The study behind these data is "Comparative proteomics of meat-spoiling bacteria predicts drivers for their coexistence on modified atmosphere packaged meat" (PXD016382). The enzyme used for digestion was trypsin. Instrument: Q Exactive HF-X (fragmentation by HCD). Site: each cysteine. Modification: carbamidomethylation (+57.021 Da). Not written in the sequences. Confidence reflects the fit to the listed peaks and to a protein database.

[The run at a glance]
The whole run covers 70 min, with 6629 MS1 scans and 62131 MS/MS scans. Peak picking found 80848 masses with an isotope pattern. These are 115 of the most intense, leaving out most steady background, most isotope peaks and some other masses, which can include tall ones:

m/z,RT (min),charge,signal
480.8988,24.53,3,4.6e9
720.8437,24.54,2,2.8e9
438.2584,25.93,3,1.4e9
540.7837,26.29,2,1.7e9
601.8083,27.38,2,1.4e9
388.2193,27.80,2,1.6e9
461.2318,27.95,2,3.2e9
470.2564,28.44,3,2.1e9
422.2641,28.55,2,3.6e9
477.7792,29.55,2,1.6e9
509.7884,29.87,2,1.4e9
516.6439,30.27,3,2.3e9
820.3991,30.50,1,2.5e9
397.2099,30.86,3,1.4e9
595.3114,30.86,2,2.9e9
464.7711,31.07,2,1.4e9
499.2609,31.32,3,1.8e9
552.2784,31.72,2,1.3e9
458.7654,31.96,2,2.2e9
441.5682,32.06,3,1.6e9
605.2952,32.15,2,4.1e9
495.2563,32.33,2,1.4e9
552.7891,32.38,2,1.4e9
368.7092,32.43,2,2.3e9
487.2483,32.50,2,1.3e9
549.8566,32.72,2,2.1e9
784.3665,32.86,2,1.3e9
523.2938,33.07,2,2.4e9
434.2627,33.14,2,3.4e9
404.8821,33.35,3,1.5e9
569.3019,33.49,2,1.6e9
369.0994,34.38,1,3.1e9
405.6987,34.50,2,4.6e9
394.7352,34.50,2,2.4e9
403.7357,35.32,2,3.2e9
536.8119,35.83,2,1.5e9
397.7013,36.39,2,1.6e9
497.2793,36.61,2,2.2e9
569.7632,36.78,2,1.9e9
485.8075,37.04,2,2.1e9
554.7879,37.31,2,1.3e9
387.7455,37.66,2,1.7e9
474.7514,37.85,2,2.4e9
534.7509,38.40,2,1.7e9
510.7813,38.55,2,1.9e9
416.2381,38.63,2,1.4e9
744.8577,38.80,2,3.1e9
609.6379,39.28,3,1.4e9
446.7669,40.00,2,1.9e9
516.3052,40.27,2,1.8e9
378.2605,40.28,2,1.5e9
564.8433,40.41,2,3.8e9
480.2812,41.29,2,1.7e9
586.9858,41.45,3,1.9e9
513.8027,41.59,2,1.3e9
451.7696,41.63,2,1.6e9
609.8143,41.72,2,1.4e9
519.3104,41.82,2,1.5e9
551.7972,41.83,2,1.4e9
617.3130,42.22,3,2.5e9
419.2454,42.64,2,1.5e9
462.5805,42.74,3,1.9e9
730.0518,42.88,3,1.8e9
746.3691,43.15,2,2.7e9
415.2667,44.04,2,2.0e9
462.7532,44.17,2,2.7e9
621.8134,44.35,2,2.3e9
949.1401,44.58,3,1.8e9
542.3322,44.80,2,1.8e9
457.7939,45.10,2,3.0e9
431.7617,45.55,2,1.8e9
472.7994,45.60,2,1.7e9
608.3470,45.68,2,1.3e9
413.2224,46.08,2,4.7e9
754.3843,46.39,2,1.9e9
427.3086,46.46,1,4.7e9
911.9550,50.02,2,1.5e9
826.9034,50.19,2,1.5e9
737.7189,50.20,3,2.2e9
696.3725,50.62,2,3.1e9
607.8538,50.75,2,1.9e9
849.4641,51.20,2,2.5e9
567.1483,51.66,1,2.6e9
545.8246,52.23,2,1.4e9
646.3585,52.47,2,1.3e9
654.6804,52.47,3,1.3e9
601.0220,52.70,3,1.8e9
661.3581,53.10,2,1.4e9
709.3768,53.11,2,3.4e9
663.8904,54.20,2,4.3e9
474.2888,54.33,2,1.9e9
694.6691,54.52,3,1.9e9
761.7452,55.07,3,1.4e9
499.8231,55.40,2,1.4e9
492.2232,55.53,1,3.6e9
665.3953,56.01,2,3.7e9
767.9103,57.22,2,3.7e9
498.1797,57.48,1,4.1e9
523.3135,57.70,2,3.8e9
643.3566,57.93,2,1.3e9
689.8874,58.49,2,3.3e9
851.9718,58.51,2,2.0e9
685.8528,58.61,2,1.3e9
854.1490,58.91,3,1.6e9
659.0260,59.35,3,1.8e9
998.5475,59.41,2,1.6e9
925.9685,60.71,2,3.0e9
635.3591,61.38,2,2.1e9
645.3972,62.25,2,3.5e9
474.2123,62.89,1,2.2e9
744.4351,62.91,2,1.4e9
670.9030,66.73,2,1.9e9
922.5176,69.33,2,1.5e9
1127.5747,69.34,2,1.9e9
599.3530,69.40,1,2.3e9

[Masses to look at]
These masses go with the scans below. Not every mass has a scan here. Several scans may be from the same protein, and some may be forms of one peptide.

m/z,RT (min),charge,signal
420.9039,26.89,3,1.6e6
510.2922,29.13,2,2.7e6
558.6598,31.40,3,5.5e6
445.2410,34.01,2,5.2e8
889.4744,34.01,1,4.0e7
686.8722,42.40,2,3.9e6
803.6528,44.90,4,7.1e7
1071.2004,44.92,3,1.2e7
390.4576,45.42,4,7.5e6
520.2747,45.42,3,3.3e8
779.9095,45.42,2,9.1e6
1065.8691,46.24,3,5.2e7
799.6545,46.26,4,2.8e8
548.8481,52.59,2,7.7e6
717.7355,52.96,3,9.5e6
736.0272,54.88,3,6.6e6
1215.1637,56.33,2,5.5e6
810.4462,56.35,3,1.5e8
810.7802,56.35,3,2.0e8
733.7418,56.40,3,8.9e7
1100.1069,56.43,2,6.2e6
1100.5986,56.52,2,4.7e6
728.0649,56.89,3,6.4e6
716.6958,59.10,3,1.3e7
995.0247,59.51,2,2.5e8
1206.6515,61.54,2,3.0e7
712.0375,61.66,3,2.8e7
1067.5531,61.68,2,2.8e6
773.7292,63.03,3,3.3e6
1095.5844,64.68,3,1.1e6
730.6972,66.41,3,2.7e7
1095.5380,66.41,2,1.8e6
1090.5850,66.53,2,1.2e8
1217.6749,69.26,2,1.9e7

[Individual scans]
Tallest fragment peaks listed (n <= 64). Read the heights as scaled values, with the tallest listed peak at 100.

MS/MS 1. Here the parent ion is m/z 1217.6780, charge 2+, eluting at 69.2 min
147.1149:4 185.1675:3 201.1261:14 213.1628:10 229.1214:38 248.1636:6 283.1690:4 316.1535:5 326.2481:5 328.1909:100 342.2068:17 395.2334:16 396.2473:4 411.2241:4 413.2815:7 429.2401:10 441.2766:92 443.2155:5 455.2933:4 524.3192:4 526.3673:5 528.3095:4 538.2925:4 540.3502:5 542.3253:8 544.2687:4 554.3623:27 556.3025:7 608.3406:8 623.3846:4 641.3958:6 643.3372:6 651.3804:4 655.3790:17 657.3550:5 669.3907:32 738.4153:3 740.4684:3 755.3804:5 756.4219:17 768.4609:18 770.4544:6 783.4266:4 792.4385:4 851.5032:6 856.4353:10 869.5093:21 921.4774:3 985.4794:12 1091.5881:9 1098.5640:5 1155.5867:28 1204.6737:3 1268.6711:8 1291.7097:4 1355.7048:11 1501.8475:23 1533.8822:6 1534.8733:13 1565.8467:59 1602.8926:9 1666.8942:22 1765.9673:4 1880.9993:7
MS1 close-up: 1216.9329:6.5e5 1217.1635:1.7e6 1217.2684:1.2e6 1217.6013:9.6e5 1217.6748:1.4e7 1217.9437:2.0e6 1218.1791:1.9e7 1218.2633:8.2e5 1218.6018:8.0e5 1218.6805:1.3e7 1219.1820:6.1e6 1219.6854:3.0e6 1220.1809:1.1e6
Ions assigned: 147.11 (y1), 248.16 (y2), 395.23 (y3), 755.38 (y7), 856.44 (y8), 985.48 (y9), 1098.56 (y10), 1155.59 (y11), 1268.67 (y12), 1355.70 (y13), 1565.85 (y15), 783.43 (y15++), 1666.89 (y16), 1765.97 (y17), 1881.00 (y18), 229.12 (b2), 328.19 (b3), 441.28 (b4), 554.36 (b5), 669.39 (b6), 768.46 (b7), 869.51 (b8), 792.44 (y8-CH4SO), 921.48 (y9-CH4SO), 1091.59 (y11-CH4SO), 1204.67 (y12-CH4SO), 1291.71 (y13-CH4SO), 1501.85 (y15-CH4SO), 1602.89 (y16-CH4SO), 651.38 (b6-H2O), 851.50 (b8-H2O), 201.13 (a2), 413.28 (a4), 526.37 (a5), 641.40 (a6), 740.47 (a7), 185.17 (internal IV-CO), 213.16 (internal IV), 316.15 (internal DVT), 326.25 (internal IVL), 342.21 (internal LLD), 429.24 (internal LDVT)
Leading candidate: DIVLLDVTPLSLGIETM[Oxidation]GGVFTK
Certainty: firm, 99%

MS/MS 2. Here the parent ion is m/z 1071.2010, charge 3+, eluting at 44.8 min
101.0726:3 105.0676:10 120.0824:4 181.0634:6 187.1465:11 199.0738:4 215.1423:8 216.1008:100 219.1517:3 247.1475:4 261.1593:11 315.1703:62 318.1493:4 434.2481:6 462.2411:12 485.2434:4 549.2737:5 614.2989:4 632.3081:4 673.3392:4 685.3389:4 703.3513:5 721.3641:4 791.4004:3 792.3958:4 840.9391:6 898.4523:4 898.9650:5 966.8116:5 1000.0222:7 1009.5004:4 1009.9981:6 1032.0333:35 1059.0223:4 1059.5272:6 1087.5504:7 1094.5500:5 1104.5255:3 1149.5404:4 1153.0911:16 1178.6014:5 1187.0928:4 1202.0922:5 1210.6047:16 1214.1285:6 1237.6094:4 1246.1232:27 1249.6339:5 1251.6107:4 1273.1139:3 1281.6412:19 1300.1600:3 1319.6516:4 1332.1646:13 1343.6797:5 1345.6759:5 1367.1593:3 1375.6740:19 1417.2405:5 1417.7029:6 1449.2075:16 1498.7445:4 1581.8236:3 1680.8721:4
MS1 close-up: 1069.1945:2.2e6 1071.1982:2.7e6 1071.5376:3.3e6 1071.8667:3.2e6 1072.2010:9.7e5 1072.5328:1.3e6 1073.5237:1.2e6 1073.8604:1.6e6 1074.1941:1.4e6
Ions assigned: 261.16 (y2), 1104.53 (y10), 1345.68 (y12), 673.34 (y12++), 791.40 (y14++), 1680.87 (y15), 840.94 (y15++), 898.45 (y16++), 1032.03 (y19++), 1153.09 (y21++), 1210.60 (y22++), 1246.12 (y23++), 1281.64 (y24++), 1332.16 (y25++), 1375.67 (y26++), 1449.21 (y27++), 1498.74 (y28++), 216.10 (b2), 315.17 (b3), 462.24 (b4), 549.27 (b5), 721.36 (b7), 792.40 (b8), 1149.54 (b11), 1087.55 (y20-NH3++), 1178.60 (y22-CH4SO++), 1202.09 (y22-NH3++), 1214.13 (y23-CH4SO++), 1237.61 (y23-NH3++), 1249.63 (y24-CH4SO++), 1273.11 (y24-NH3++), 1300.16 (y25-CH4SO++), 1343.68 (y26-CH4SO++), 1367.16 (y26-NH3++), 199.07 (b2-NH3), 632.31 (b6-H2O), 703.35 (b7-H2O), 434.25 (a4), 219.15 (internal VF-CO), 247.15 (internal VF), 101.07 (Imm-Q), 120.08 (Imm-F)
Leading candidate: SQVFSTAADNQPAVDVHVLQGERPM[Oxidation]AADNK
Certainty: firm, 99%

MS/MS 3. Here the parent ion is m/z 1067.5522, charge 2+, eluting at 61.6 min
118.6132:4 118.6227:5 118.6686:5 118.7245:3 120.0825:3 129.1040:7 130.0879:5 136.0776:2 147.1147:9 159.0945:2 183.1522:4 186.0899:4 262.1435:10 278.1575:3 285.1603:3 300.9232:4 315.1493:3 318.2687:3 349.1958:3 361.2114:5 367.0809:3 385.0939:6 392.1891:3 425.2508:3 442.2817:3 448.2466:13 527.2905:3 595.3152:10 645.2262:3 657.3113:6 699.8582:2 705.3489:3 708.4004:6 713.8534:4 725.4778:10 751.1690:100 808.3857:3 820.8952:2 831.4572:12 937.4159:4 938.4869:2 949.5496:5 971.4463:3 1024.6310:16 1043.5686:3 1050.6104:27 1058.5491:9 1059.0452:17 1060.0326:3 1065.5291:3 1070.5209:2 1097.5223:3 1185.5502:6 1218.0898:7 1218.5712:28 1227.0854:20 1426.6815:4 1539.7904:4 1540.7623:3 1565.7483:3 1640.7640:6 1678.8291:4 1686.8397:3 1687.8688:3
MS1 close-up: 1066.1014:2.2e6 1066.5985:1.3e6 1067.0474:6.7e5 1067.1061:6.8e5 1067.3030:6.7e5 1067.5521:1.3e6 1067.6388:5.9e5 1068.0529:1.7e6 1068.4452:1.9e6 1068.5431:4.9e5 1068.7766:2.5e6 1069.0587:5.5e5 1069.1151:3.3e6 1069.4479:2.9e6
Ions assigned: 147.11 (y1), 262.14 (y2), 361.21 (y3), 448.25 (y4), 595.32 (y5), 708.40 (y6), 949.55 (y8), 831.46 (y14++), 938.49 (y16++), 971.45 (b8), 1070.52 (b9), 1185.55 (b10), 657.31 (b11++), 1426.68 (b12), 713.85 (b12++), 1539.79 (b13), 1686.84 (b14), 129.10 (y1-H2O), 130.09 (y1-NH3), 705.35 (b12-NH3++), 1058.55 (precursor-H2O++), 1059.05 (precursor-NH3++), 120.08 (Imm-F)
Leading candidate: EEVDLRNDVDQLLFSVDK
Certainty: firm, 99%

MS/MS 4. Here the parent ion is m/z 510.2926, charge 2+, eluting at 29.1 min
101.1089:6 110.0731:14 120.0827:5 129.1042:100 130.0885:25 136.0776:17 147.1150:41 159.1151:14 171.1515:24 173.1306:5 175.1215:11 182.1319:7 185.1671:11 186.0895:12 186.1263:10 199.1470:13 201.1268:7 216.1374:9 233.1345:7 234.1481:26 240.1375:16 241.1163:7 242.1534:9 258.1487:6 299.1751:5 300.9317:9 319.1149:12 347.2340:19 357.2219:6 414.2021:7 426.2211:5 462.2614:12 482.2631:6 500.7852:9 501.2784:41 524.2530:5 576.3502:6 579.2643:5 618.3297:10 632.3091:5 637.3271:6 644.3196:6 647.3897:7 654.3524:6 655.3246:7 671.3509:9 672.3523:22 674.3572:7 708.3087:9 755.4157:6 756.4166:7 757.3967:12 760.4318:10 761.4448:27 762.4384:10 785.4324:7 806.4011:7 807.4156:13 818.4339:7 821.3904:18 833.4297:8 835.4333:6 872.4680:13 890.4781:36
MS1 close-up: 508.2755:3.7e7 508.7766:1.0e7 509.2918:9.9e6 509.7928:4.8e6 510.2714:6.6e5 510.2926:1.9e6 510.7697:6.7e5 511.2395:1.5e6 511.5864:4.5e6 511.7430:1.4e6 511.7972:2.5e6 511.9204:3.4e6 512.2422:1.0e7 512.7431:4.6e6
Ions assigned: 147.12 (y1), 234.15 (y2), 347.23 (y3), 462.26 (y4), 760.43 (y7), 258.15 (b2), 671.35 (b6), 129.10 (y1-H2O), 130.09 (y1-NH3), 216.14 (y2-H2O), 240.14 (b2-H2O), 101.11 (a1), 299.18 (internal NAI), 414.20 (internal NAID), 672.35 (b6 isotope)
Leading candidate: KENAIDLSK isolated at M+2
Certainty: firm, 99%

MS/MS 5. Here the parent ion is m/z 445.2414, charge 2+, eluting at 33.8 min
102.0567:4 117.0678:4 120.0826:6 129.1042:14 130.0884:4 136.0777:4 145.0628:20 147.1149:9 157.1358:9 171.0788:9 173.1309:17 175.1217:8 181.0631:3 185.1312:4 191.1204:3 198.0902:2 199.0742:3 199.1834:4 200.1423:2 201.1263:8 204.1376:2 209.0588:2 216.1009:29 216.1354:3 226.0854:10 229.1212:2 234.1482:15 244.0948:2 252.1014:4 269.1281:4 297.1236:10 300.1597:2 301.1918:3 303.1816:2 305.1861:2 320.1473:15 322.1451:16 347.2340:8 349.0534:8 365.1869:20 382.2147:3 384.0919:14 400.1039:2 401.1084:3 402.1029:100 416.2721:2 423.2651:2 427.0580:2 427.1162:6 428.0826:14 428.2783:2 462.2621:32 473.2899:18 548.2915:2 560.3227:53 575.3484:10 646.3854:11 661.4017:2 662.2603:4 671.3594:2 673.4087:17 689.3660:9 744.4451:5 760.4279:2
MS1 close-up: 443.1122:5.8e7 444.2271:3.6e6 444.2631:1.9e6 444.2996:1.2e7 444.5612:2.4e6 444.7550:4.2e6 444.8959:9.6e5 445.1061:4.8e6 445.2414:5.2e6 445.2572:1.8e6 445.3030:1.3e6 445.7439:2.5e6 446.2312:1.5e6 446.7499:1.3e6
Ions assigned: 147.11 (y1), 234.15 (y2), 347.23 (y3), 462.26 (y4), 575.35 (y5), 646.39 (y6), 760.43 (y7), 244.09 (b2), 129.10 (y1-H2O), 130.09 (y1-NH3), 216.14 (y2-H2O), 226.09 (b2-H2O), 297.12 (b3-H2O), 102.06 (a1), 216.10 (a2), 300.16 (internal AID)
Leading candidate: ENAIDLSK
Certainty: firm, 99%

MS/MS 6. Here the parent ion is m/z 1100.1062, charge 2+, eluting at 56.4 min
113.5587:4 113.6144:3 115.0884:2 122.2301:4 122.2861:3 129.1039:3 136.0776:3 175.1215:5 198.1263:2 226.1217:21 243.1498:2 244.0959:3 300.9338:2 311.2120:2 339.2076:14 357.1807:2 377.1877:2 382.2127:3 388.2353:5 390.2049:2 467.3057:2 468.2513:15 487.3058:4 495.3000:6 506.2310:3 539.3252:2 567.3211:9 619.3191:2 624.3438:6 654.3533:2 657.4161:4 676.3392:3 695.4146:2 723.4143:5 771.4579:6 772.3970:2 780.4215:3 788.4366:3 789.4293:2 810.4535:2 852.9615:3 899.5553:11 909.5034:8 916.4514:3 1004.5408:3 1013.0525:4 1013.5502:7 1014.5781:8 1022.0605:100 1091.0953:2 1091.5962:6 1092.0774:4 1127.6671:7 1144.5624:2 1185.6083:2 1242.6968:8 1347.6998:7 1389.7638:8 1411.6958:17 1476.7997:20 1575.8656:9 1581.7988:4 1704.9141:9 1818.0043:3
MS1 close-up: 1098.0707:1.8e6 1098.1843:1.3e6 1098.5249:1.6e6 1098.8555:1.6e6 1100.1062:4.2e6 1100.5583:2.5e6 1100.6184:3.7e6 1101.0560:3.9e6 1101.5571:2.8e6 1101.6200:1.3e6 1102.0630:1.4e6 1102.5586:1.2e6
Ions assigned: 175.12 (y1), 388.24 (y3), 487.31 (y4), 657.42 (y6), 771.46 (y7), 899.56 (y8), 1014.58 (y9), 1127.67 (y10), 1242.70 (y11), 1389.76 (y12), 1476.80 (y13), 1575.87 (y14), 788.44 (y14++), 1704.91 (y15), 852.96 (y15++), 1818.00 (y16), 909.50 (y16++), 1022.06 (y18++), 382.21 (b4), 495.30 (b5), 624.34 (b6), 723.41 (b7), 810.45 (b8), 1013.05 (b19++), 1013.55 (y18-NH3++), 1581.80 (b15-H2O), 1004.54 (b19-NH3++), 129.10 (a2), 467.31 (a5), 695.41 (a7), 1091.10 (precursor-H2O++), 1091.60 (precursor-NH3++), 198.13 (internal PQ-CO), 226.12 (internal PQ), 243.15 (internal KN), 339.21 (internal PQI), 468.25 (internal PQIE), 567.32 (internal PQIEV), 654.35 (internal PQIEVS)
Leading candidate: GVPQIEVSFDIDKNGIVNVR
Certainty: firm, 99%
Probably co-isolated: YVNELGLPEYDAM[Oxidation]VLTQTK/2 at m/z 1100.56, with 377.19 (b3), 506.23 (b4), 619.32 (b5), 676.34 (b6), 789.43 (b7), 1411.70 (y12)

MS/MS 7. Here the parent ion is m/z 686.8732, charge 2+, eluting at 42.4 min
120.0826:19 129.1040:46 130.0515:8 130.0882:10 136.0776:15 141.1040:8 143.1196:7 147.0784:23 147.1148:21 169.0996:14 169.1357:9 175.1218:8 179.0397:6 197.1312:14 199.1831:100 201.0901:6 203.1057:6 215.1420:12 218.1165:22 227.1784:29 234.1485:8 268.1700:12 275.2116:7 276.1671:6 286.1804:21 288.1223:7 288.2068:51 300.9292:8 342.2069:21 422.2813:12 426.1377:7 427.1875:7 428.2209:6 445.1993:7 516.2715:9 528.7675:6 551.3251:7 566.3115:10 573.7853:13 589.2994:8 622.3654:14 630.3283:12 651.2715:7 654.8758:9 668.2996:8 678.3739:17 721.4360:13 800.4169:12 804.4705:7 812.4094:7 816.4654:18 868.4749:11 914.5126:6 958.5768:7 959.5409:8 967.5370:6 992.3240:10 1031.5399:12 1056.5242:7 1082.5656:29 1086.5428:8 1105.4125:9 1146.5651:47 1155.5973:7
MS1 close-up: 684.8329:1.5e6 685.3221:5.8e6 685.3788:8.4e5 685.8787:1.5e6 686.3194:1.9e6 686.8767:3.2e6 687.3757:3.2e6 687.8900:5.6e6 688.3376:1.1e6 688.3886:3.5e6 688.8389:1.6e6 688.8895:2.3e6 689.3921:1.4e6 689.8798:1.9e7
Ions assigned: 147.11 (y1), 275.21 (y2), 422.28 (y3), 551.33 (y4), 622.37 (y5), 721.44 (y6), 868.47 (y7), 1031.54 (y8), 516.27 (y8++), 1146.57 (y9), 573.79 (y9++), 630.33 (y10++), 227.18 (b2), 342.21 (b3), 129.10 (y1-H2O), 130.09 (y1-NH3), 804.47 (y7-CH4SO), 967.54 (y8-CH4SO), 1082.57 (y9-CH4SO), 199.18 (a2), 654.88 (precursor-CH4SO++), 201.09 (internal AE), 426.14 (internal DYM[Oxidation]), 120.08 (Imm-F), 136.08 (Imm-Y)
Leading candidate: IIDYM[Oxidation]VAEFKK
Certainty: firm, 99%

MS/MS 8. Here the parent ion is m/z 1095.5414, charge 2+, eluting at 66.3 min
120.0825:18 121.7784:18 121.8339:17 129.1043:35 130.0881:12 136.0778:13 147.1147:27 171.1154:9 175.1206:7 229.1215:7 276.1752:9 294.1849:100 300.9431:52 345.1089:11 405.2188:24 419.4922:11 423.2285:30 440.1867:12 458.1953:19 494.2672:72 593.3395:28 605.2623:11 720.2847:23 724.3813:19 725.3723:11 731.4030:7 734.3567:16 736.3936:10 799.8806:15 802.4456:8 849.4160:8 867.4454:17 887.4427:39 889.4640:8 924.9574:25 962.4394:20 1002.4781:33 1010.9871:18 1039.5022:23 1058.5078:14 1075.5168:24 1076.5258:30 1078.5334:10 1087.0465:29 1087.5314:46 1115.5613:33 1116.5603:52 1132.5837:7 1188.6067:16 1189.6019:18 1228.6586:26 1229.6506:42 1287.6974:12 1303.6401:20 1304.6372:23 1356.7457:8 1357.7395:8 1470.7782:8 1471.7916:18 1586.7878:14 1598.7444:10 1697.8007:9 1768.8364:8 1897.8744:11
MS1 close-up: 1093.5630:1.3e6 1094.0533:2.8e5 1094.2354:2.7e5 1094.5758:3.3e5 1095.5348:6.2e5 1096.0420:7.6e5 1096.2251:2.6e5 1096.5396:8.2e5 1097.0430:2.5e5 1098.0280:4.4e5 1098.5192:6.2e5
Ions assigned: 147.11 (y1), 294.18 (y2), 423.23 (y3), 494.27 (y4), 593.34 (y5), 724.38 (y6), 887.44 (y7), 1002.48 (y8), 1115.56 (y9), 1228.66 (y10), 1356.75 (y11), 1470.78 (y12), 171.12 (b2), 458.20 (b5), 605.26 (b6), 720.28 (b7), 962.44 (b9), 1075.52 (b10), 1188.61 (b11), 1303.64 (b12), 129.10 (y1-H2O), 130.09 (y1-NH3), 276.18 (y2-H2O), 405.22 (y3-H2O), 440.19 (b5-H2O), 1058.51 (b10-NH3), 229.12 (internal ID), 345.11 (internal GGDD), 120.08 (Imm-F), 136.08 (Imm-Y), 1076.53 (b10 isotope), 1189.60 (b11 isotope), 1304.64 (b12 isotope), 1357.74 (y11 isotope)
Leading candidate: LGGDDFDNKIIDYMVAEFK
Certainty: firm, 99%

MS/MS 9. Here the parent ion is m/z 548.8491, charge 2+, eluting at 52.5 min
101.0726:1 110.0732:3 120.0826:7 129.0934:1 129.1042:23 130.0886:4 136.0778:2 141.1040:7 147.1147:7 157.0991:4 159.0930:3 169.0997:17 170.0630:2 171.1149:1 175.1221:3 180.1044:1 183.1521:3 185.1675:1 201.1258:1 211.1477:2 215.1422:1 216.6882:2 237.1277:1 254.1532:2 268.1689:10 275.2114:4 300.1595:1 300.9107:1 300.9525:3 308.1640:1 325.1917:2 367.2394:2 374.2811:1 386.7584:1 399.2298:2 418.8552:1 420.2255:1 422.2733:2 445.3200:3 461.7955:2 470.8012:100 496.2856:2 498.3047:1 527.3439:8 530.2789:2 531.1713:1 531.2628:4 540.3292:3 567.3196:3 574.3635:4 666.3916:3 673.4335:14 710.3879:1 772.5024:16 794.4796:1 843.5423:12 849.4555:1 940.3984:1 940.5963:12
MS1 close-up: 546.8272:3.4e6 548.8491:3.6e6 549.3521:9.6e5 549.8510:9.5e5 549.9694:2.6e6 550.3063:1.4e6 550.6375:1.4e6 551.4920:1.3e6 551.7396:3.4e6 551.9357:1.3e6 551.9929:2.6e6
Ions assigned: 147.11 (y1), 275.21 (y2), 374.28 (y3), 445.32 (y4), 574.36 (y5), 673.43 (y6), 772.50 (y7), 386.76 (y7++), 843.54 (y8), 422.27 (y8++), 940.60 (y9), 470.80 (y9++), 157.10 (b1), 254.15 (b2), 325.19 (b3), 130.09 (y1-NH3), 461.80 (y9-H2O++), 129.10 (a1), 540.33 (precursor-NH3++), 141.10 (internal PA-CO), 169.10 (internal PA), 171.11 (internal AV), 268.17 (internal PAV), 300.16 (internal VEA), 367.24 (internal PAVV), 399.23 (internal AVVE), 496.29 (internal PAVVE), 567.32 (internal PAVVEA)
Leading candidate: [Carbamyl]-IPAVVEAVKK
Certainty: good, 85%

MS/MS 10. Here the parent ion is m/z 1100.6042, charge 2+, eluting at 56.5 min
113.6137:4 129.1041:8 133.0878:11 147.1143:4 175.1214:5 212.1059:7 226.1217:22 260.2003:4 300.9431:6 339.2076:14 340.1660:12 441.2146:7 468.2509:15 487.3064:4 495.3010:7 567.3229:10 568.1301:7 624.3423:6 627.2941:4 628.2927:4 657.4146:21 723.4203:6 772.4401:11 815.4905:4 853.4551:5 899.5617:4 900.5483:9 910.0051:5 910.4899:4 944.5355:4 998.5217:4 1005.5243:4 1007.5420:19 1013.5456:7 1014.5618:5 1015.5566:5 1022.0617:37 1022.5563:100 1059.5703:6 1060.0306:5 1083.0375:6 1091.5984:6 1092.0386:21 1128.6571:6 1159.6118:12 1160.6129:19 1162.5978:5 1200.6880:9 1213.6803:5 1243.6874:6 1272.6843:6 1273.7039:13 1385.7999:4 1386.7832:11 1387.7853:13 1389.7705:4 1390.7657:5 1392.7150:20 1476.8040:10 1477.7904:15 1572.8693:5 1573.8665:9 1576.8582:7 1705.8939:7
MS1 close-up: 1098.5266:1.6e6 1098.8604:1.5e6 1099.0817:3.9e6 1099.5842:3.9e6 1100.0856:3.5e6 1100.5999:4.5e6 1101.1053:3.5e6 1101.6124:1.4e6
Compared with scan 6, the neutral mass is about 1.00 Da heavier. The peaks in common include that scan's b5, b6, b7, y1, y4 and y6. Shifted by that mass, divided by the ion's charge: that scan's b19++ to 1013.55, y7 to 772.44, y8 to 900.55, y10 to 1128.66, y11 to 1243.69.
Ions assigned: 175.12 (y1), 487.31 (y4), 657.41 (y6), 772.44 (y7), 900.55 (y8), 1128.66 (y10), 1243.69 (y11), 1390.77 (y12), 1477.79 (y13), 1576.86 (y14), 1705.89 (y15), 853.46 (y15++), 910.01 (y16++), 1022.56 (y18++), 495.30 (b5), 624.34 (b6), 723.42 (b7), 1013.55 (b19++), 129.10 (a2), 1091.60 (precursor-H2O++), 339.21 (internal PQI), 468.25 (internal PQIE), 567.32 (internal PQIEV)
Leading candidate: GVPQIEVSFDIDKN[Deamidated]GIVNVR
Certainty: firm, 99%

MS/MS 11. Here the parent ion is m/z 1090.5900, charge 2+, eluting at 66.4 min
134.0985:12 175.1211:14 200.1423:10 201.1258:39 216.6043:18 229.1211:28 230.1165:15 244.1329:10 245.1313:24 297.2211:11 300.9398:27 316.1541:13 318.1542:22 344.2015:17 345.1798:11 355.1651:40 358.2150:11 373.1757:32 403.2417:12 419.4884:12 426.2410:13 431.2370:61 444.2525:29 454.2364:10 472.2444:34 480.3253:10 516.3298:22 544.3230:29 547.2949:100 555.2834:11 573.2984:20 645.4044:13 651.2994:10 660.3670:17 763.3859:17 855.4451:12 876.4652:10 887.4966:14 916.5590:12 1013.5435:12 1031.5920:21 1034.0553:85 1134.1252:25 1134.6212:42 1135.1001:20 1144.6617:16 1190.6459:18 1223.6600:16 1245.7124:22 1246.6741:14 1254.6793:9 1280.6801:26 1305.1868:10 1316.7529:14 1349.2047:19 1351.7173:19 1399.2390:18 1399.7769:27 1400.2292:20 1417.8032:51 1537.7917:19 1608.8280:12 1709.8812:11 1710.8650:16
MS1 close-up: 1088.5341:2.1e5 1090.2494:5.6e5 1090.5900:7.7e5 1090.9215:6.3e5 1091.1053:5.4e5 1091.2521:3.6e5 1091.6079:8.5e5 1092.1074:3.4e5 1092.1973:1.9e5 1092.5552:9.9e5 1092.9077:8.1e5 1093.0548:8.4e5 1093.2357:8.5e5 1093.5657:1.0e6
Ions assigned: 175.12 (y1), 763.39 (y6), 876.47 (y7), 1013.54 (y8), 1223.66 (y10), 1280.68 (y11), 1351.72 (y12), 1537.79 (y14), 1608.83 (y15), 1709.88 (y16), 855.45 (y16++), 1034.06 (y19++), 358.22 (b3), 1417.80 (b14), 1399.78 (b14-H2O), 230.12 (internal TAG), 355.17 (internal EAGP)
Leading candidate: LPFITAGEAGPLHLEMNLTR
Certainty: firm, 99%

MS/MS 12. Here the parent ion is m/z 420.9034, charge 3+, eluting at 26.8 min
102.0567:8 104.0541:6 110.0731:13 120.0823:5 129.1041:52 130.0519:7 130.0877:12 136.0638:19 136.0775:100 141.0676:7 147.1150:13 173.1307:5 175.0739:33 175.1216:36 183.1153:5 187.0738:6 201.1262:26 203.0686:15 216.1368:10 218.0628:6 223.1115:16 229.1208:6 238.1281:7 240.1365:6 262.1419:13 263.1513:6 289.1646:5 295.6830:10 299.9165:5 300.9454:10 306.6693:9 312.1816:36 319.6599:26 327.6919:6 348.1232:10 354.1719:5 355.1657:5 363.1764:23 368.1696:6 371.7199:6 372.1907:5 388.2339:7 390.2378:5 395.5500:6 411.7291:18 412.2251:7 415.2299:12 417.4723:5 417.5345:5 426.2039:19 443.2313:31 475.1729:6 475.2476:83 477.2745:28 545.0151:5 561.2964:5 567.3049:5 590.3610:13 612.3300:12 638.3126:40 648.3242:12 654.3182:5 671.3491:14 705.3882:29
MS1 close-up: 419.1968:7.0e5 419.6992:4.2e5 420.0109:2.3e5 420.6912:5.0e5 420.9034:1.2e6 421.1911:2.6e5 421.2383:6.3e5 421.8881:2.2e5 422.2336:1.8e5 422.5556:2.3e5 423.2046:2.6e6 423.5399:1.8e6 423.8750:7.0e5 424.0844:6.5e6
Ions assigned: 147.12 (y1), 262.14 (y2), 390.24 (y3), 477.27 (y4), 590.36 (y5), 295.68 (y5++), 705.39 (y6), 372.19 (b3), 443.23 (b4), 671.35 (b6), 129.10 (y1-H2O), 130.09 (y1-NH3), 240.14 (b2-H2O), 355.17 (b3-NH3), 426.20 (b4-NH3), 654.32 (b6-NH3), 415.23 (precursor-NH3+++), 102.06 (Imm-E)
Leading candidate: KENAIDLSKDK
Certainty: firm, 99%

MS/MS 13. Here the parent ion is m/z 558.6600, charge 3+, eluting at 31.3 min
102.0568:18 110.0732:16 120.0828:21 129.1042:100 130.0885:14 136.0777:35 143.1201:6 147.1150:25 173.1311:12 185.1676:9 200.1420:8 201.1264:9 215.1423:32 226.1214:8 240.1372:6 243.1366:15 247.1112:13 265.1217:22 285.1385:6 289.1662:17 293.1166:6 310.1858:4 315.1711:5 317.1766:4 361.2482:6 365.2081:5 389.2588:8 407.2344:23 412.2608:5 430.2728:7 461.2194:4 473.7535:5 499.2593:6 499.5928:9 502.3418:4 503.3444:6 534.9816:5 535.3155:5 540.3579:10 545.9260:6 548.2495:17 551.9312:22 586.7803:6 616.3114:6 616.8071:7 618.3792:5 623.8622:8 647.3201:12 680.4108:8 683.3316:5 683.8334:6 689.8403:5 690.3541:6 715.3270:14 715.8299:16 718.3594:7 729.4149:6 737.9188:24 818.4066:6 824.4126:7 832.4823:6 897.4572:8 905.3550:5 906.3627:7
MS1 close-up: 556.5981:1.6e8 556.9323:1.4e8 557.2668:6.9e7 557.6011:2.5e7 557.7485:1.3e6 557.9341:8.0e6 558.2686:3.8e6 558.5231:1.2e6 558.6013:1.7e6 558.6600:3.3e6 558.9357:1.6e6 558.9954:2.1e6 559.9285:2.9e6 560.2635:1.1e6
Ions assigned: 147.12 (y1), 361.25 (y3), 832.48 (y7), 623.86 (y11++), 680.41 (y12++), 737.92 (y13++), 534.98 (y14+++), 200.14 (b2), 315.17 (b3), 129.10 (y1-H2O), 130.09 (y1-NH3), 102.06 (Imm-E), 535.32 (y14+++ isotope)
Leading candidate: AKDLGTQKEQTITIK
Certainty: good, 90%
Probably co-isolated: IEPCHGM[Oxidation]IAVSGDNR/3 at m/z 557.93, with 243.14 (b2), 289.17 (y2), 461.22 (y4), 548.25 (y5), 647.32 (y6), 718.36 (y7)

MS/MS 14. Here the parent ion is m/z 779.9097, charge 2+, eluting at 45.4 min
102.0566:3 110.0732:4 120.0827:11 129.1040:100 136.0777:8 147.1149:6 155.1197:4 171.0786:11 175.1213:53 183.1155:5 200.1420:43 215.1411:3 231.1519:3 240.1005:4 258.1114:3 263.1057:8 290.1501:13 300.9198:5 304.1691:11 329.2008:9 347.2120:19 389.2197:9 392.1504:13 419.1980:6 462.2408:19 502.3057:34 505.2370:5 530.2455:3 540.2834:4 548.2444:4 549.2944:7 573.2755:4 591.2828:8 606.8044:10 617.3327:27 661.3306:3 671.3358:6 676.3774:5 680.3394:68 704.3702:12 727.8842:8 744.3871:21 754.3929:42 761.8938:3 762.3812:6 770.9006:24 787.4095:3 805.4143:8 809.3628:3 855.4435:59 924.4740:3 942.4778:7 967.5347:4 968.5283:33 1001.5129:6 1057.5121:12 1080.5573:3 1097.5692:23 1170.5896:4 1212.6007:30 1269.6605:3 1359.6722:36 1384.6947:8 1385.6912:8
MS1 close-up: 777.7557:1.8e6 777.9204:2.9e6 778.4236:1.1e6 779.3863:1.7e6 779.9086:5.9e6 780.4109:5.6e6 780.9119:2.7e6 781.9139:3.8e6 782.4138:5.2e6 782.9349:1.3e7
Ions assigned: 175.12 (y1), 290.15 (y2), 389.22 (y3), 502.31 (y4), 617.33 (y5), 754.39 (y6), 855.44 (y7), 968.53 (y8), 1097.57 (y9), 549.29 (y9++), 1212.60 (y10), 606.80 (y10++), 1359.67 (y11), 680.34 (y11++), 744.39 (y12++), 200.14 (b2), 347.21 (b3), 462.24 (b4), 591.28 (b5), 704.37 (b6), 805.41 (b7), 942.48 (b8), 1057.51 (b9), 1170.59 (b10), 1269.66 (b11), 1384.69 (b12), 540.28 (y9-H2O++), 671.34 (y11-H2O++), 183.12 (b2-NH3), 329.20 (b3-H2O), 573.28 (b5-H2O), 787.41 (b7-H2O), 924.47 (b8-H2O), 676.38 (a6), 770.90 (precursor-H2O++), 215.14 (internal LT), 263.11 (internal FD), 392.15 (internal FDE), 505.24 (internal FDEL), 102.06 (Imm-E), 110.07 (Imm-H), 120.08 (Imm-F), 1385.69 (b12 isotope)
Leading candidate: AKFDELTHDLVDR
Certainty: firm, 99%

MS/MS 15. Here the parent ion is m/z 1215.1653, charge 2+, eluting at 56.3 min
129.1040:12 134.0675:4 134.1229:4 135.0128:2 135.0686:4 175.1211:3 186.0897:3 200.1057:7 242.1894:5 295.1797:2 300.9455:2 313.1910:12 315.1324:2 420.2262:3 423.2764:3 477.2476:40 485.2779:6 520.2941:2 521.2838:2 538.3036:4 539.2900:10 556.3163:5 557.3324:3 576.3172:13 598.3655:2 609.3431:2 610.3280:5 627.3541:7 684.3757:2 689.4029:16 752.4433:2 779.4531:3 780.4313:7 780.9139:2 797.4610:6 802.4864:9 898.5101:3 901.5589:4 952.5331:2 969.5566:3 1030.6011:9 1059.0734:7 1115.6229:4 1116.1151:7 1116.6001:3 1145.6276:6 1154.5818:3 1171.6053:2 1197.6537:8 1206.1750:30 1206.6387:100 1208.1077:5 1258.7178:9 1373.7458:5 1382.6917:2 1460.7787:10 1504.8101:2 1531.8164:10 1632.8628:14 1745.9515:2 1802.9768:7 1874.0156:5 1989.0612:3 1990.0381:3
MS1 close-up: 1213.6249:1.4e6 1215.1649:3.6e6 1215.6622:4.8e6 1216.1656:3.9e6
Ions assigned: 175.12 (y1), 420.23 (y4), 477.25 (y5), 576.32 (y6), 689.40 (y7), 802.49 (y8), 901.56 (y9), 1030.60 (y10), 1145.63 (y11), 1258.72 (y12), 1373.75 (y13), 1460.78 (y14), 1531.82 (y15), 1632.86 (y16), 1745.95 (y17), 1802.98 (y18), 1874.02 (y19), 1059.07 (y21++), 1115.62 (y22++), 200.11 (b2), 313.19 (b3), 556.32 (b5), 627.35 (b6), 684.38 (b7), 797.46 (b8), 898.51 (b9), 969.56 (b10), 1171.61 (b12), 295.18 (b3-H2O), 423.28 (b4-H2O), 538.30 (b5-H2O), 539.29 (b5-NH3), 609.34 (b6-H2O), 610.33 (b6-NH3), 779.45 (b8-H2O), 780.43 (b8-NH3), 1154.58 (b12-NH3), 1382.69 (b14-NH3), 242.19 (internal LK), 1116.12 (y22++ isotope)
Leading candidate: QALKDAGLTASDIDEVILVGGSTR
Certainty: firm, 99%

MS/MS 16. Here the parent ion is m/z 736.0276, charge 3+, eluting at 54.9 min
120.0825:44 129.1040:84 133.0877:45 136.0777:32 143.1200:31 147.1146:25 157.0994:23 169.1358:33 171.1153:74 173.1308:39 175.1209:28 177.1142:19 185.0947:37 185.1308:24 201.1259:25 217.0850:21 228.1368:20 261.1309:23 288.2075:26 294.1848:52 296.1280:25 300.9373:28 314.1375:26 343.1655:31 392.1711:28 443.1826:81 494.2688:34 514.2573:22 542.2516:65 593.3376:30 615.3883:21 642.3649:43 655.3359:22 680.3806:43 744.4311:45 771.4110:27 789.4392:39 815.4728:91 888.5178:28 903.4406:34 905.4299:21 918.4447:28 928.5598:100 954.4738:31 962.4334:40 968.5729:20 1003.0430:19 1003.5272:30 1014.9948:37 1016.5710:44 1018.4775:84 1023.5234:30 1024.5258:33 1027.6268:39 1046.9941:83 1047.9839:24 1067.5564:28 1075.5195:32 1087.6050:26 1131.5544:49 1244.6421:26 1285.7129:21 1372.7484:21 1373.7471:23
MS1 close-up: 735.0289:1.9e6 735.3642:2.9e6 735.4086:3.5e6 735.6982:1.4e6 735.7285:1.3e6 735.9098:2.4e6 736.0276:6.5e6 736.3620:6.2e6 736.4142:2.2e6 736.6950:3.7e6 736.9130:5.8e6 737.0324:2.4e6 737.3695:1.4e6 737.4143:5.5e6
Compared with scan 8, the neutral mass is about 15.99 Da heavier. Recurring here: scan 8's b2, b9, b10, y1, y2, y4 and y5. Moved by the same mass: scan 8's y7 to 903.44, y9 to 1131.55, y10 to 1244.64, y11 to 1372.75.
Ions assigned: 147.11 (y1), 294.18 (y2), 494.27 (y4), 593.34 (y5), 903.44 (y7), 1131.55 (y9), 1244.64 (y10), 1372.75 (y11), 1018.48 (y17++), 1046.99 (y18++), 171.12 (b2), 228.14 (b3), 343.17 (b4), 962.43 (b9), 1075.52 (b10), 129.10 (y1-H2O), 954.47 (y8-CH4SO), 1067.56 (y9-CH4SO), 1014.99 (y18-CH4SO++), 143.12 (a2), 120.08 (Imm-F), 136.08 (Imm-Y), 1373.75 (y11 isotope)
Leading candidate: LGGDDFDNKIIDYM[Oxidation]VAEFK
Certainty: firm, 99%

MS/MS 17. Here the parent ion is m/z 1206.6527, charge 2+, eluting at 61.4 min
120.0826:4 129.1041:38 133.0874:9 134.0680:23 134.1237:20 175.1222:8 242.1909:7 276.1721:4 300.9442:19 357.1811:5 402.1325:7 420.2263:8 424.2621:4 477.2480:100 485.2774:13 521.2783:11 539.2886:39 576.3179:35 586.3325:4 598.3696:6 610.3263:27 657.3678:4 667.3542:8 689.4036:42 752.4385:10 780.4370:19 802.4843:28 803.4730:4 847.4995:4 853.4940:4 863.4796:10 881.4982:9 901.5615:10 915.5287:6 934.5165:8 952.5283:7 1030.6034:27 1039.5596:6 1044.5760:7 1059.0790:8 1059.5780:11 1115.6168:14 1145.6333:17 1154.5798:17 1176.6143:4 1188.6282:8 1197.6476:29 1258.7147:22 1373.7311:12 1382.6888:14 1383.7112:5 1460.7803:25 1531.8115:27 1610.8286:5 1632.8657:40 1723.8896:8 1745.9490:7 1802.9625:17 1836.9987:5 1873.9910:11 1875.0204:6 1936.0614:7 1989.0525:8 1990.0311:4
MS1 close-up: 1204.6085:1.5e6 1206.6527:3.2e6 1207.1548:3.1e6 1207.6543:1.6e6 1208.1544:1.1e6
Relative to scan 15, this peptide measures about 17.03 Da lighter. Shared peaks include that scan's y14, y15, y16, y17, y18, y19, y21++ and y22++. Moved by the same mass: scan 15's b5 to 539.29, b6 to 610.33, b7 to 667.35, b8 to 780.44, b9 to 881.50.
Ions assigned: 175.12 (y1), 276.17 (y2), 420.23 (y4), 477.25 (y5), 576.32 (y6), 689.40 (y7), 802.48 (y8), 901.56 (y9), 1030.60 (y10), 1145.63 (y11), 1258.71 (y12), 1373.73 (y13), 1460.78 (y14), 1531.81 (y15), 1632.87 (y16), 1745.95 (y17), 1802.96 (y18), 1873.99 (y19), 1989.05 (y20), 1059.08 (y21++), 1115.62 (y22++), 424.26 (b4), 539.29 (b5), 610.33 (b6), 667.35 (b7), 780.44 (b8), 881.50 (b9), 952.53 (b10), 1039.56 (b11), 1154.58 (b12), 1382.69 (b14), 1610.83 (b16), 1723.89 (b17), 1837.00 (b18), 1936.06 (b19), 521.28 (b5-H2O), 863.48 (b9-H2O), 934.52 (b10-H2O), 752.44 (a8), 853.49 (a9), 1197.65 (precursor-H2O++), 242.19 (internal LK), 357.18 (internal DAGL), 1059.58 (y21++ isotope)
Leading candidate: [Gln->pyro-Glu]-QALKDAGLTASDIDEVILVGGSTR
Certainty: firm, 99%

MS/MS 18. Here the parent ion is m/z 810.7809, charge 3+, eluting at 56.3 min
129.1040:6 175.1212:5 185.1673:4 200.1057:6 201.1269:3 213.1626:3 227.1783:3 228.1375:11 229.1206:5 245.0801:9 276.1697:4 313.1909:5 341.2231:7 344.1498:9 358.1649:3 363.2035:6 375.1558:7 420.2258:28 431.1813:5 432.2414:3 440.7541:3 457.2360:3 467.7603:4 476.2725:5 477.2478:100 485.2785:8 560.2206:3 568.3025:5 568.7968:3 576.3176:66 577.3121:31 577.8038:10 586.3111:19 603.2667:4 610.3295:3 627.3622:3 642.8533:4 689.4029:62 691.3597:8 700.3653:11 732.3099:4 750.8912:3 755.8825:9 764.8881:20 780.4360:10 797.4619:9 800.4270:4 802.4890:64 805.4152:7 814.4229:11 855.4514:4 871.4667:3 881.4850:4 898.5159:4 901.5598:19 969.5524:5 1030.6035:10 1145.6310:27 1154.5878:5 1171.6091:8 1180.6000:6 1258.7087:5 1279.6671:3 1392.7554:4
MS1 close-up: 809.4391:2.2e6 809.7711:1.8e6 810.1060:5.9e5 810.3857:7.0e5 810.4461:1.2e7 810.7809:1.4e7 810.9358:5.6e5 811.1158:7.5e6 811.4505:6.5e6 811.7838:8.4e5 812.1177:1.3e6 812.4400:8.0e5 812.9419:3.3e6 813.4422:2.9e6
Ions assigned: 175.12 (y1), 276.17 (y2), 363.20 (y3), 420.23 (y4), 477.25 (y5), 576.32 (y6), 689.40 (y7), 802.49 (y8), 901.56 (y9), 1030.60 (y10), 1145.63 (y11), 1258.71 (y12), 200.11 (b2), 313.19 (b3), 797.46 (b8), 898.52 (b9), 969.55 (b10), 485.28 (b10++), 1171.61 (b12), 586.31 (b12++), 642.85 (b13++), 700.37 (b14++), 764.89 (b15++), 814.42 (b16++), 610.33 (b6-NH3), 780.44 (b8-NH3), 881.49 (b9-NH3), 440.75 (b9-H2O++), 476.27 (b10-H2O++), 1154.59 (b12-NH3), 691.36 (b14-H2O++), 755.88 (b15-H2O++), 805.42 (b16-H2O++), 185.17 (internal VI-CO), 201.13 (internal DI-CO), 213.16 (internal VI), 227.18 (internal IL), 229.12 (internal DI), 245.08 (internal DE), 344.15 (internal DID), 358.16 (internal IDE), 375.16 (internal TASD), 431.18 (internal SDID), 457.24 (internal IDEV)
Leading candidate: QALKDAGLTASDIDEVILVGGSTR isolated at M+1
Certainty: firm, 99%

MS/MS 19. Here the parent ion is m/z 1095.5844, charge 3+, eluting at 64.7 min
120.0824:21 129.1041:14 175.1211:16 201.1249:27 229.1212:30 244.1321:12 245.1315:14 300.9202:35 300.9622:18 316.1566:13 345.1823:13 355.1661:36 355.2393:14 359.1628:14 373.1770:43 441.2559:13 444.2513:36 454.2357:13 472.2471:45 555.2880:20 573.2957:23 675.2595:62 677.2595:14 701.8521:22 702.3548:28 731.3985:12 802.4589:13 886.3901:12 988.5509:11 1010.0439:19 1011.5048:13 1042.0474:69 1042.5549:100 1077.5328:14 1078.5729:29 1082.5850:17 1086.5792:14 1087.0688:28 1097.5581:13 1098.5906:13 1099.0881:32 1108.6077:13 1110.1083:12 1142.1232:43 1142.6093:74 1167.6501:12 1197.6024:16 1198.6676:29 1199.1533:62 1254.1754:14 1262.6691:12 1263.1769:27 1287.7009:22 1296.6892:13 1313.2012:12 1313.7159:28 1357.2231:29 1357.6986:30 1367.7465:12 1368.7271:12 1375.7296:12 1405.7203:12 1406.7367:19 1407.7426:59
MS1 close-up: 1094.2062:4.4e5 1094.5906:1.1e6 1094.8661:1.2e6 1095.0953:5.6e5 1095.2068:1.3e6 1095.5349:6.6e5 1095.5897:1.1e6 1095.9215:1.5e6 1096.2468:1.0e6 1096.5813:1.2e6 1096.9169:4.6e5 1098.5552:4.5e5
Ions assigned: 175.12 (y1), 1142.61 (y9), 1296.69 (y11), 1042.05 (y19++), 1098.59 (y20++), 1262.67 (y23++), 1313.20 (y24++), 229.12 (b2), 316.16 (b3), 373.18 (b4), 472.25 (b5), 573.30 (b6), 1010.04 (y19-CH4SO++), 1254.18 (y23-NH3++), 355.17 (b4-H2O), 454.24 (b5-H2O), 555.29 (b6-H2O), 201.12 (a2), 345.18 (a4), 444.25 (a5), 244.13 (internal SGV), 359.16 (internal TAGE), 120.08 (Imm-F), 1042.55 (y19++ isotope), 1099.09 (y20++ isotope), 1263.18 (y23++ isotope)
Leading candidate: DLSGVTSTQISLPFITAGEAGPLHLEM[Oxidation]NLTR
Certainty: good, 90%

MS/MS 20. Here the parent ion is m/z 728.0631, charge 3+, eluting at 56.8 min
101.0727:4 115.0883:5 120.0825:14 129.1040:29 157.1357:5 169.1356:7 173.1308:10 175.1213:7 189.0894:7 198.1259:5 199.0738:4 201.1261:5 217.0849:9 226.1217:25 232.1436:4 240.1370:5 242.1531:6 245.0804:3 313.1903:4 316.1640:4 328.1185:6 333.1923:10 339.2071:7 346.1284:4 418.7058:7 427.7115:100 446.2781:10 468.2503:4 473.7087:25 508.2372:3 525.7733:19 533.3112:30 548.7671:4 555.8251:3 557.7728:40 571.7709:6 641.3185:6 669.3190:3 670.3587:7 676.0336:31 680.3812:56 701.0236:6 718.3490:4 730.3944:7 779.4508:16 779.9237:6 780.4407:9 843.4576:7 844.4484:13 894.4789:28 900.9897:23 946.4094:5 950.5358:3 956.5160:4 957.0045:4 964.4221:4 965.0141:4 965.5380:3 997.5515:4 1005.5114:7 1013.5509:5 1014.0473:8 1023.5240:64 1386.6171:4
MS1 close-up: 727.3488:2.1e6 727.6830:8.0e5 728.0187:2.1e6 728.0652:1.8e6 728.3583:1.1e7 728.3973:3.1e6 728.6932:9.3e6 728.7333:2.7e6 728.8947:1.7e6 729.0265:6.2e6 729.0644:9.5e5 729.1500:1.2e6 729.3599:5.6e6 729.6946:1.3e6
Ions assigned: 175.12 (y1), 997.55 (y9), 555.83 (y10++), 730.39 (y13++), 779.92 (y14++), 844.45 (y15++), 900.99 (y16++), 965.01 (y17++), 1013.55 (y18++), 676.03 (y18+++), 956.52 (y17-NH3++), 129.10 (a2), 101.07 (Imm-Q), 120.08 (Imm-F), 1014.05 (y18++ isotope)
Leading candidate: GVPQIEVSFDIDKN[Ammonia-loss]GIVNVR
Certainty: speculative, 20%
Other contenders: GVPQIEVSFDIDKNGIVN[Ammonia-loss]VR - speculative, 20%
Localization is not certain.

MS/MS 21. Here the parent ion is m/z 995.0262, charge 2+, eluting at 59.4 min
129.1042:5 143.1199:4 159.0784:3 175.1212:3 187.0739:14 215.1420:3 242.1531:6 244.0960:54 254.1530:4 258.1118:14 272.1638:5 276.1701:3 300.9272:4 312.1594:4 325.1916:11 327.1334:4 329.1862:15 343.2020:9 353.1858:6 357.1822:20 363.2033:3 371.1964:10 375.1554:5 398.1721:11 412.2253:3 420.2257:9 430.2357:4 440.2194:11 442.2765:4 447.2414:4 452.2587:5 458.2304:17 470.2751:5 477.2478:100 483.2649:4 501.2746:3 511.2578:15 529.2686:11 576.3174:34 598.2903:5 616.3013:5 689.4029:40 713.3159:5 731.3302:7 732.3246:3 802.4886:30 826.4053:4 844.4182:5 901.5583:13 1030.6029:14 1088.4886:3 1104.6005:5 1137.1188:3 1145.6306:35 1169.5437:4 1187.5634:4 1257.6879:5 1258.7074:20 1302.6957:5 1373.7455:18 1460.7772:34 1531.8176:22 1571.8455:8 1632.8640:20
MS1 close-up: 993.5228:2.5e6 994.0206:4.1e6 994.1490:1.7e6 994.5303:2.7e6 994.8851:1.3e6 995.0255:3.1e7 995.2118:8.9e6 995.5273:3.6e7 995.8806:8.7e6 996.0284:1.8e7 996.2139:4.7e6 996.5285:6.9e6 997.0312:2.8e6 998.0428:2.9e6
Relative to scan 15, the neutral mass is about 440.28 Da lighter. Shared peaks include scan 15's y9, y10, y11, y12, y13, y14, y15 and y16. Moved by the same mass: that scan's b6 to 187.07 (b2 here), b7 to 244.10 (b3 here), b8 to 357.18 (b4 here), b9 to 458.23 (b5 here), b10 to 529.27 (b6 here).
Ions assigned: 175.12 (y1), 276.17 (y2), 363.20 (y3), 420.23 (y4), 477.25 (y5), 576.32 (y6), 689.40 (y7), 802.49 (y8), 901.56 (y9), 1030.60 (y10), 1145.63 (y11), 1258.71 (y12), 1373.75 (y13), 1460.78 (y14), 1531.82 (y15), 1632.86 (y16), 187.07 (b2), 244.10 (b3), 357.18 (b4), 458.23 (b5), 529.27 (b6), 616.30 (b7), 731.33 (b8), 844.42 (b9), 1088.49 (b11), 1187.56 (b12), 440.22 (b5-H2O), 511.26 (b6-H2O), 598.29 (b7-H2O), 713.32 (b8-H2O), 826.41 (b9-H2O), 1169.54 (b12-H2O), 159.08 (a2), 329.19 (a4), 430.24 (a5), 501.27 (a6), 215.14 (internal LT), 242.15 (internal AGL), 254.15 (internal GLT-H2O), 272.16 (internal GLT), 343.20 (internal AGLT), 375.16 (internal TASD)
Leading candidate: DAGLTASDIDEVILVGGSTR
Certainty: firm, 99%
Probably co-isolated: EGALVLETDVVTGKPATPTPAGVFSVWNK/3 at m/z 995.21, with 258.11 (b3), 371.20 (b4), 447.24 (y3), 1104.60 (y10), 1302.70 (y12), 1571.85 (y15)

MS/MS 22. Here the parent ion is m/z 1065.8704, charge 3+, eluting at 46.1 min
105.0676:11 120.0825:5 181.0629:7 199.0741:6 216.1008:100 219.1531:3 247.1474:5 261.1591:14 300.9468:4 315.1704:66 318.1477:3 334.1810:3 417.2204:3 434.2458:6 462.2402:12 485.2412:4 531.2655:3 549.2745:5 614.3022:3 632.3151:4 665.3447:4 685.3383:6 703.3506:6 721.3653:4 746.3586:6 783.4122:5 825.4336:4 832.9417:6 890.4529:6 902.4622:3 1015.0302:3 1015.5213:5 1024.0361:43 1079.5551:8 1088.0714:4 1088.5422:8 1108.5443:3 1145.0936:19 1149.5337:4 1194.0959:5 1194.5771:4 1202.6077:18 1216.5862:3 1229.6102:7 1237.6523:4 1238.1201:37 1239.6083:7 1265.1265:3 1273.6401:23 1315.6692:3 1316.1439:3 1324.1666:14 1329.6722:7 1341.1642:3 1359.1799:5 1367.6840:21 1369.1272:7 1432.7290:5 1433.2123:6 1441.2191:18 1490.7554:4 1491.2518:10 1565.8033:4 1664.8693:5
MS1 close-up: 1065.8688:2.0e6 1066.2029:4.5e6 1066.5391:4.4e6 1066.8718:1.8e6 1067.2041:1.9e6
Relative to scan 2, this peptide measures about 15.99 Da lighter. Recurring here: scan 2's b2, b3, b4, b5, b7, b11 and y2. Shifted by that mass, divided by the ion's charge: scan 2's y12 to 1329.67, y12++ to 665.34, y14++ to 783.41, y15 to 1664.87, y15++ to 832.94.
Ions assigned: 261.16 (y2), 746.36 (y7), 902.46 (y8), 1216.59 (y11), 1329.67 (y12), 665.34 (y12++), 1565.80 (y14), 783.41 (y14++), 1664.87 (y15), 832.94 (y15++), 890.45 (y16++), 1024.04 (y19++), 1088.07 (y20++), 1145.09 (y21++), 1202.61 (y22++), 1238.12 (y23++), 1273.64 (y24++), 1324.17 (y25++), 1367.68 (y26++), 1441.22 (y27++), 1490.76 (y28++), 216.10 (b2), 315.17 (b3), 462.24 (b4), 549.27 (b5), 721.37 (b7), 1149.53 (b11), 1015.03 (y19-H2O++), 1015.52 (y19-NH3++), 1079.56 (y20-NH3++), 1194.10 (y22-NH3++), 1229.61 (y23-NH3++), 1359.18 (y26-NH3++), 199.07 (b2-NH3), 531.27 (b5-H2O), 632.32 (b6-H2O), 703.35 (b7-H2O), 434.25 (a4), 219.15 (internal VF-CO), 247.15 (internal VF), 334.18 (internal VFS), 120.08 (Imm-F), 1491.25 (y28++ isotope)
Leading candidate: SQVFSTAADNQPAVDVHVLQGERPMAADNK
Certainty: firm, 99%

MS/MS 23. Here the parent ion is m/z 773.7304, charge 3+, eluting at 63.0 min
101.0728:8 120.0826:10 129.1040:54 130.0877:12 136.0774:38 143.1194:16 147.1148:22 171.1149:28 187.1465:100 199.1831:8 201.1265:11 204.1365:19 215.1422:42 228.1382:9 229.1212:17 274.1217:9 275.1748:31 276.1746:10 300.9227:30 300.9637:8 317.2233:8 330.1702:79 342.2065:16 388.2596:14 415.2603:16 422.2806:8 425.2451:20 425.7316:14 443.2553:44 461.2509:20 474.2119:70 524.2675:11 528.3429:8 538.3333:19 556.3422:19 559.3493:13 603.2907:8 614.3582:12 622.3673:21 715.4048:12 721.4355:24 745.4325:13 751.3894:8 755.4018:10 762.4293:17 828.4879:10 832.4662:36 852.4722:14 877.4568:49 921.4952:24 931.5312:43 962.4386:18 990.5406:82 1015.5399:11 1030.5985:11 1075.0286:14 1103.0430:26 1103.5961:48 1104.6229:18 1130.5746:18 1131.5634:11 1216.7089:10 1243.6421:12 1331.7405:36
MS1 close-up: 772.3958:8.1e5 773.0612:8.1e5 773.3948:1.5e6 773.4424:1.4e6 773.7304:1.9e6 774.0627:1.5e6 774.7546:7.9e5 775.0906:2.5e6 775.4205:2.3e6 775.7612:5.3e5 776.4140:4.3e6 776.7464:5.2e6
Ions assigned: 147.11 (y1), 422.28 (y3), 622.37 (y5), 721.44 (y6), 852.47 (y7), 1015.54 (y8), 1130.57 (y9), 1243.64 (y10), 1103.04 (y19++), 171.11 (b2), 228.14 (b3), 962.44 (b9), 129.10 (y1-H2O), 130.09 (y1-NH3), 143.12 (a2), 120.08 (Imm-F), 136.08 (Imm-Y)
Leading candidate: LGGDDFDNKIIDYMVAEFKK isolated at M+1
Certainty: firm, 99%

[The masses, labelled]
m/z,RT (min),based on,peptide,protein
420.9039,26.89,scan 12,KENAIDLSKDK,dnaK
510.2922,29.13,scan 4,KENAIDLSK isolated at M+2,dnaK
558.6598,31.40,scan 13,AKDLGTQKEQTITIK,dnaK
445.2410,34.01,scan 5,ENAIDLSK,dnaK
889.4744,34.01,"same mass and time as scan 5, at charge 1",ENAIDLSK,dnaK
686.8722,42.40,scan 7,IIDYM[Oxidation]VAEFKK,dnaK
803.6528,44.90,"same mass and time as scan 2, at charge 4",SQVFSTAADNQPAVDVHVLQGERPM[Oxidation]AADNK,dnaK
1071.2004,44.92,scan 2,SQVFSTAADNQPAVDVHVLQGERPM[Oxidation]AADNK,dnaK
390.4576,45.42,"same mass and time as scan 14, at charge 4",AKFDELTHDLVDR,dnaK
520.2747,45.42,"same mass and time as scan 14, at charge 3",AKFDELTHDLVDR,dnaK
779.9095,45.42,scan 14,AKFDELTHDLVDR,dnaK
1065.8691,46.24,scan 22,SQVFSTAADNQPAVDVHVLQGERPMAADNK,dnaK
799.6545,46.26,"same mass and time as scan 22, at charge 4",SQVFSTAADNQPAVDVHVLQGERPMAADNK,dnaK
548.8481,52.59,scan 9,[Carbamyl]-IPAVVEAVKK,dnaK
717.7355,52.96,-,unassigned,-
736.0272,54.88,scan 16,LGGDDFDNKIIDYM[Oxidation]VAEFK,dnaK
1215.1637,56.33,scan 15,QALKDAGLTASDIDEVILVGGSTR,dnaK
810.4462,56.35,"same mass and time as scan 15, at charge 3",QALKDAGLTASDIDEVILVGGSTR,dnaK
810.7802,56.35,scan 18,QALKDAGLTASDIDEVILVGGSTR isolated at M+1,dnaK
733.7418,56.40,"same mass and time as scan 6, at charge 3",GVPQIEVSFDIDKNGIVNVR,dnaK
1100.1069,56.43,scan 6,GVPQIEVSFDIDKNGIVNVR,dnaK
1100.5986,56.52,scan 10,GVPQIEVSFDIDKN[Deamidated]GIVNVR,dnaK
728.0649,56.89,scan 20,GVPQIEVSFDIDKN[Ammonia-loss]GIVNVR (only a guess),"dnaK, if the peptide is right"
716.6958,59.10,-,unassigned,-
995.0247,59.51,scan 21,DAGLTASDIDEVILVGGSTR,dnaK
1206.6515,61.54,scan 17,[Gln->pyro-Glu]-QALKDAGLTASDIDEVILVGGSTR,dnaK
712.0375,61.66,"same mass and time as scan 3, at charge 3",EEVDLRNDVDQLLFSVDK,dnaK
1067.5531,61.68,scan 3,EEVDLRNDVDQLLFSVDK,dnaK
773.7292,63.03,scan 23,LGGDDFDNKIIDYMVAEFKK isolated at M+1,dnaK
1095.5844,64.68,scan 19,DLSGVTSTQISLPFITAGEAGPLHLEM[Oxidation]NLTR,dnaK
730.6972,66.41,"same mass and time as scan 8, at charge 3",LGGDDFDNKIIDYMVAEFK,dnaK
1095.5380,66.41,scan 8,LGGDDFDNKIIDYMVAEFK,dnaK
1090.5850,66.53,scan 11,LPFITAGEAGPLHLEMNLTR,dnaK
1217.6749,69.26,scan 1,DIVLLDVTPLSLGIETM[Oxidation]GGVFTK,dnaK

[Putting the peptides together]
- Scans 1, 2, 3, 4, 5, 6, 7, 8, 9, 10, 11, 12, 13, 14, 15, 16, 17, 18, 19, 21, 22 and 23: 17 peptides of Chaperone protein DnaK (dnaK, A0AAW9JWT8). These scans cover residues 198-227, 243-286, 293-326, 359-381, 394-423, 439-473 and 502-519 of its 610 residues. Scan 20 may belong here too.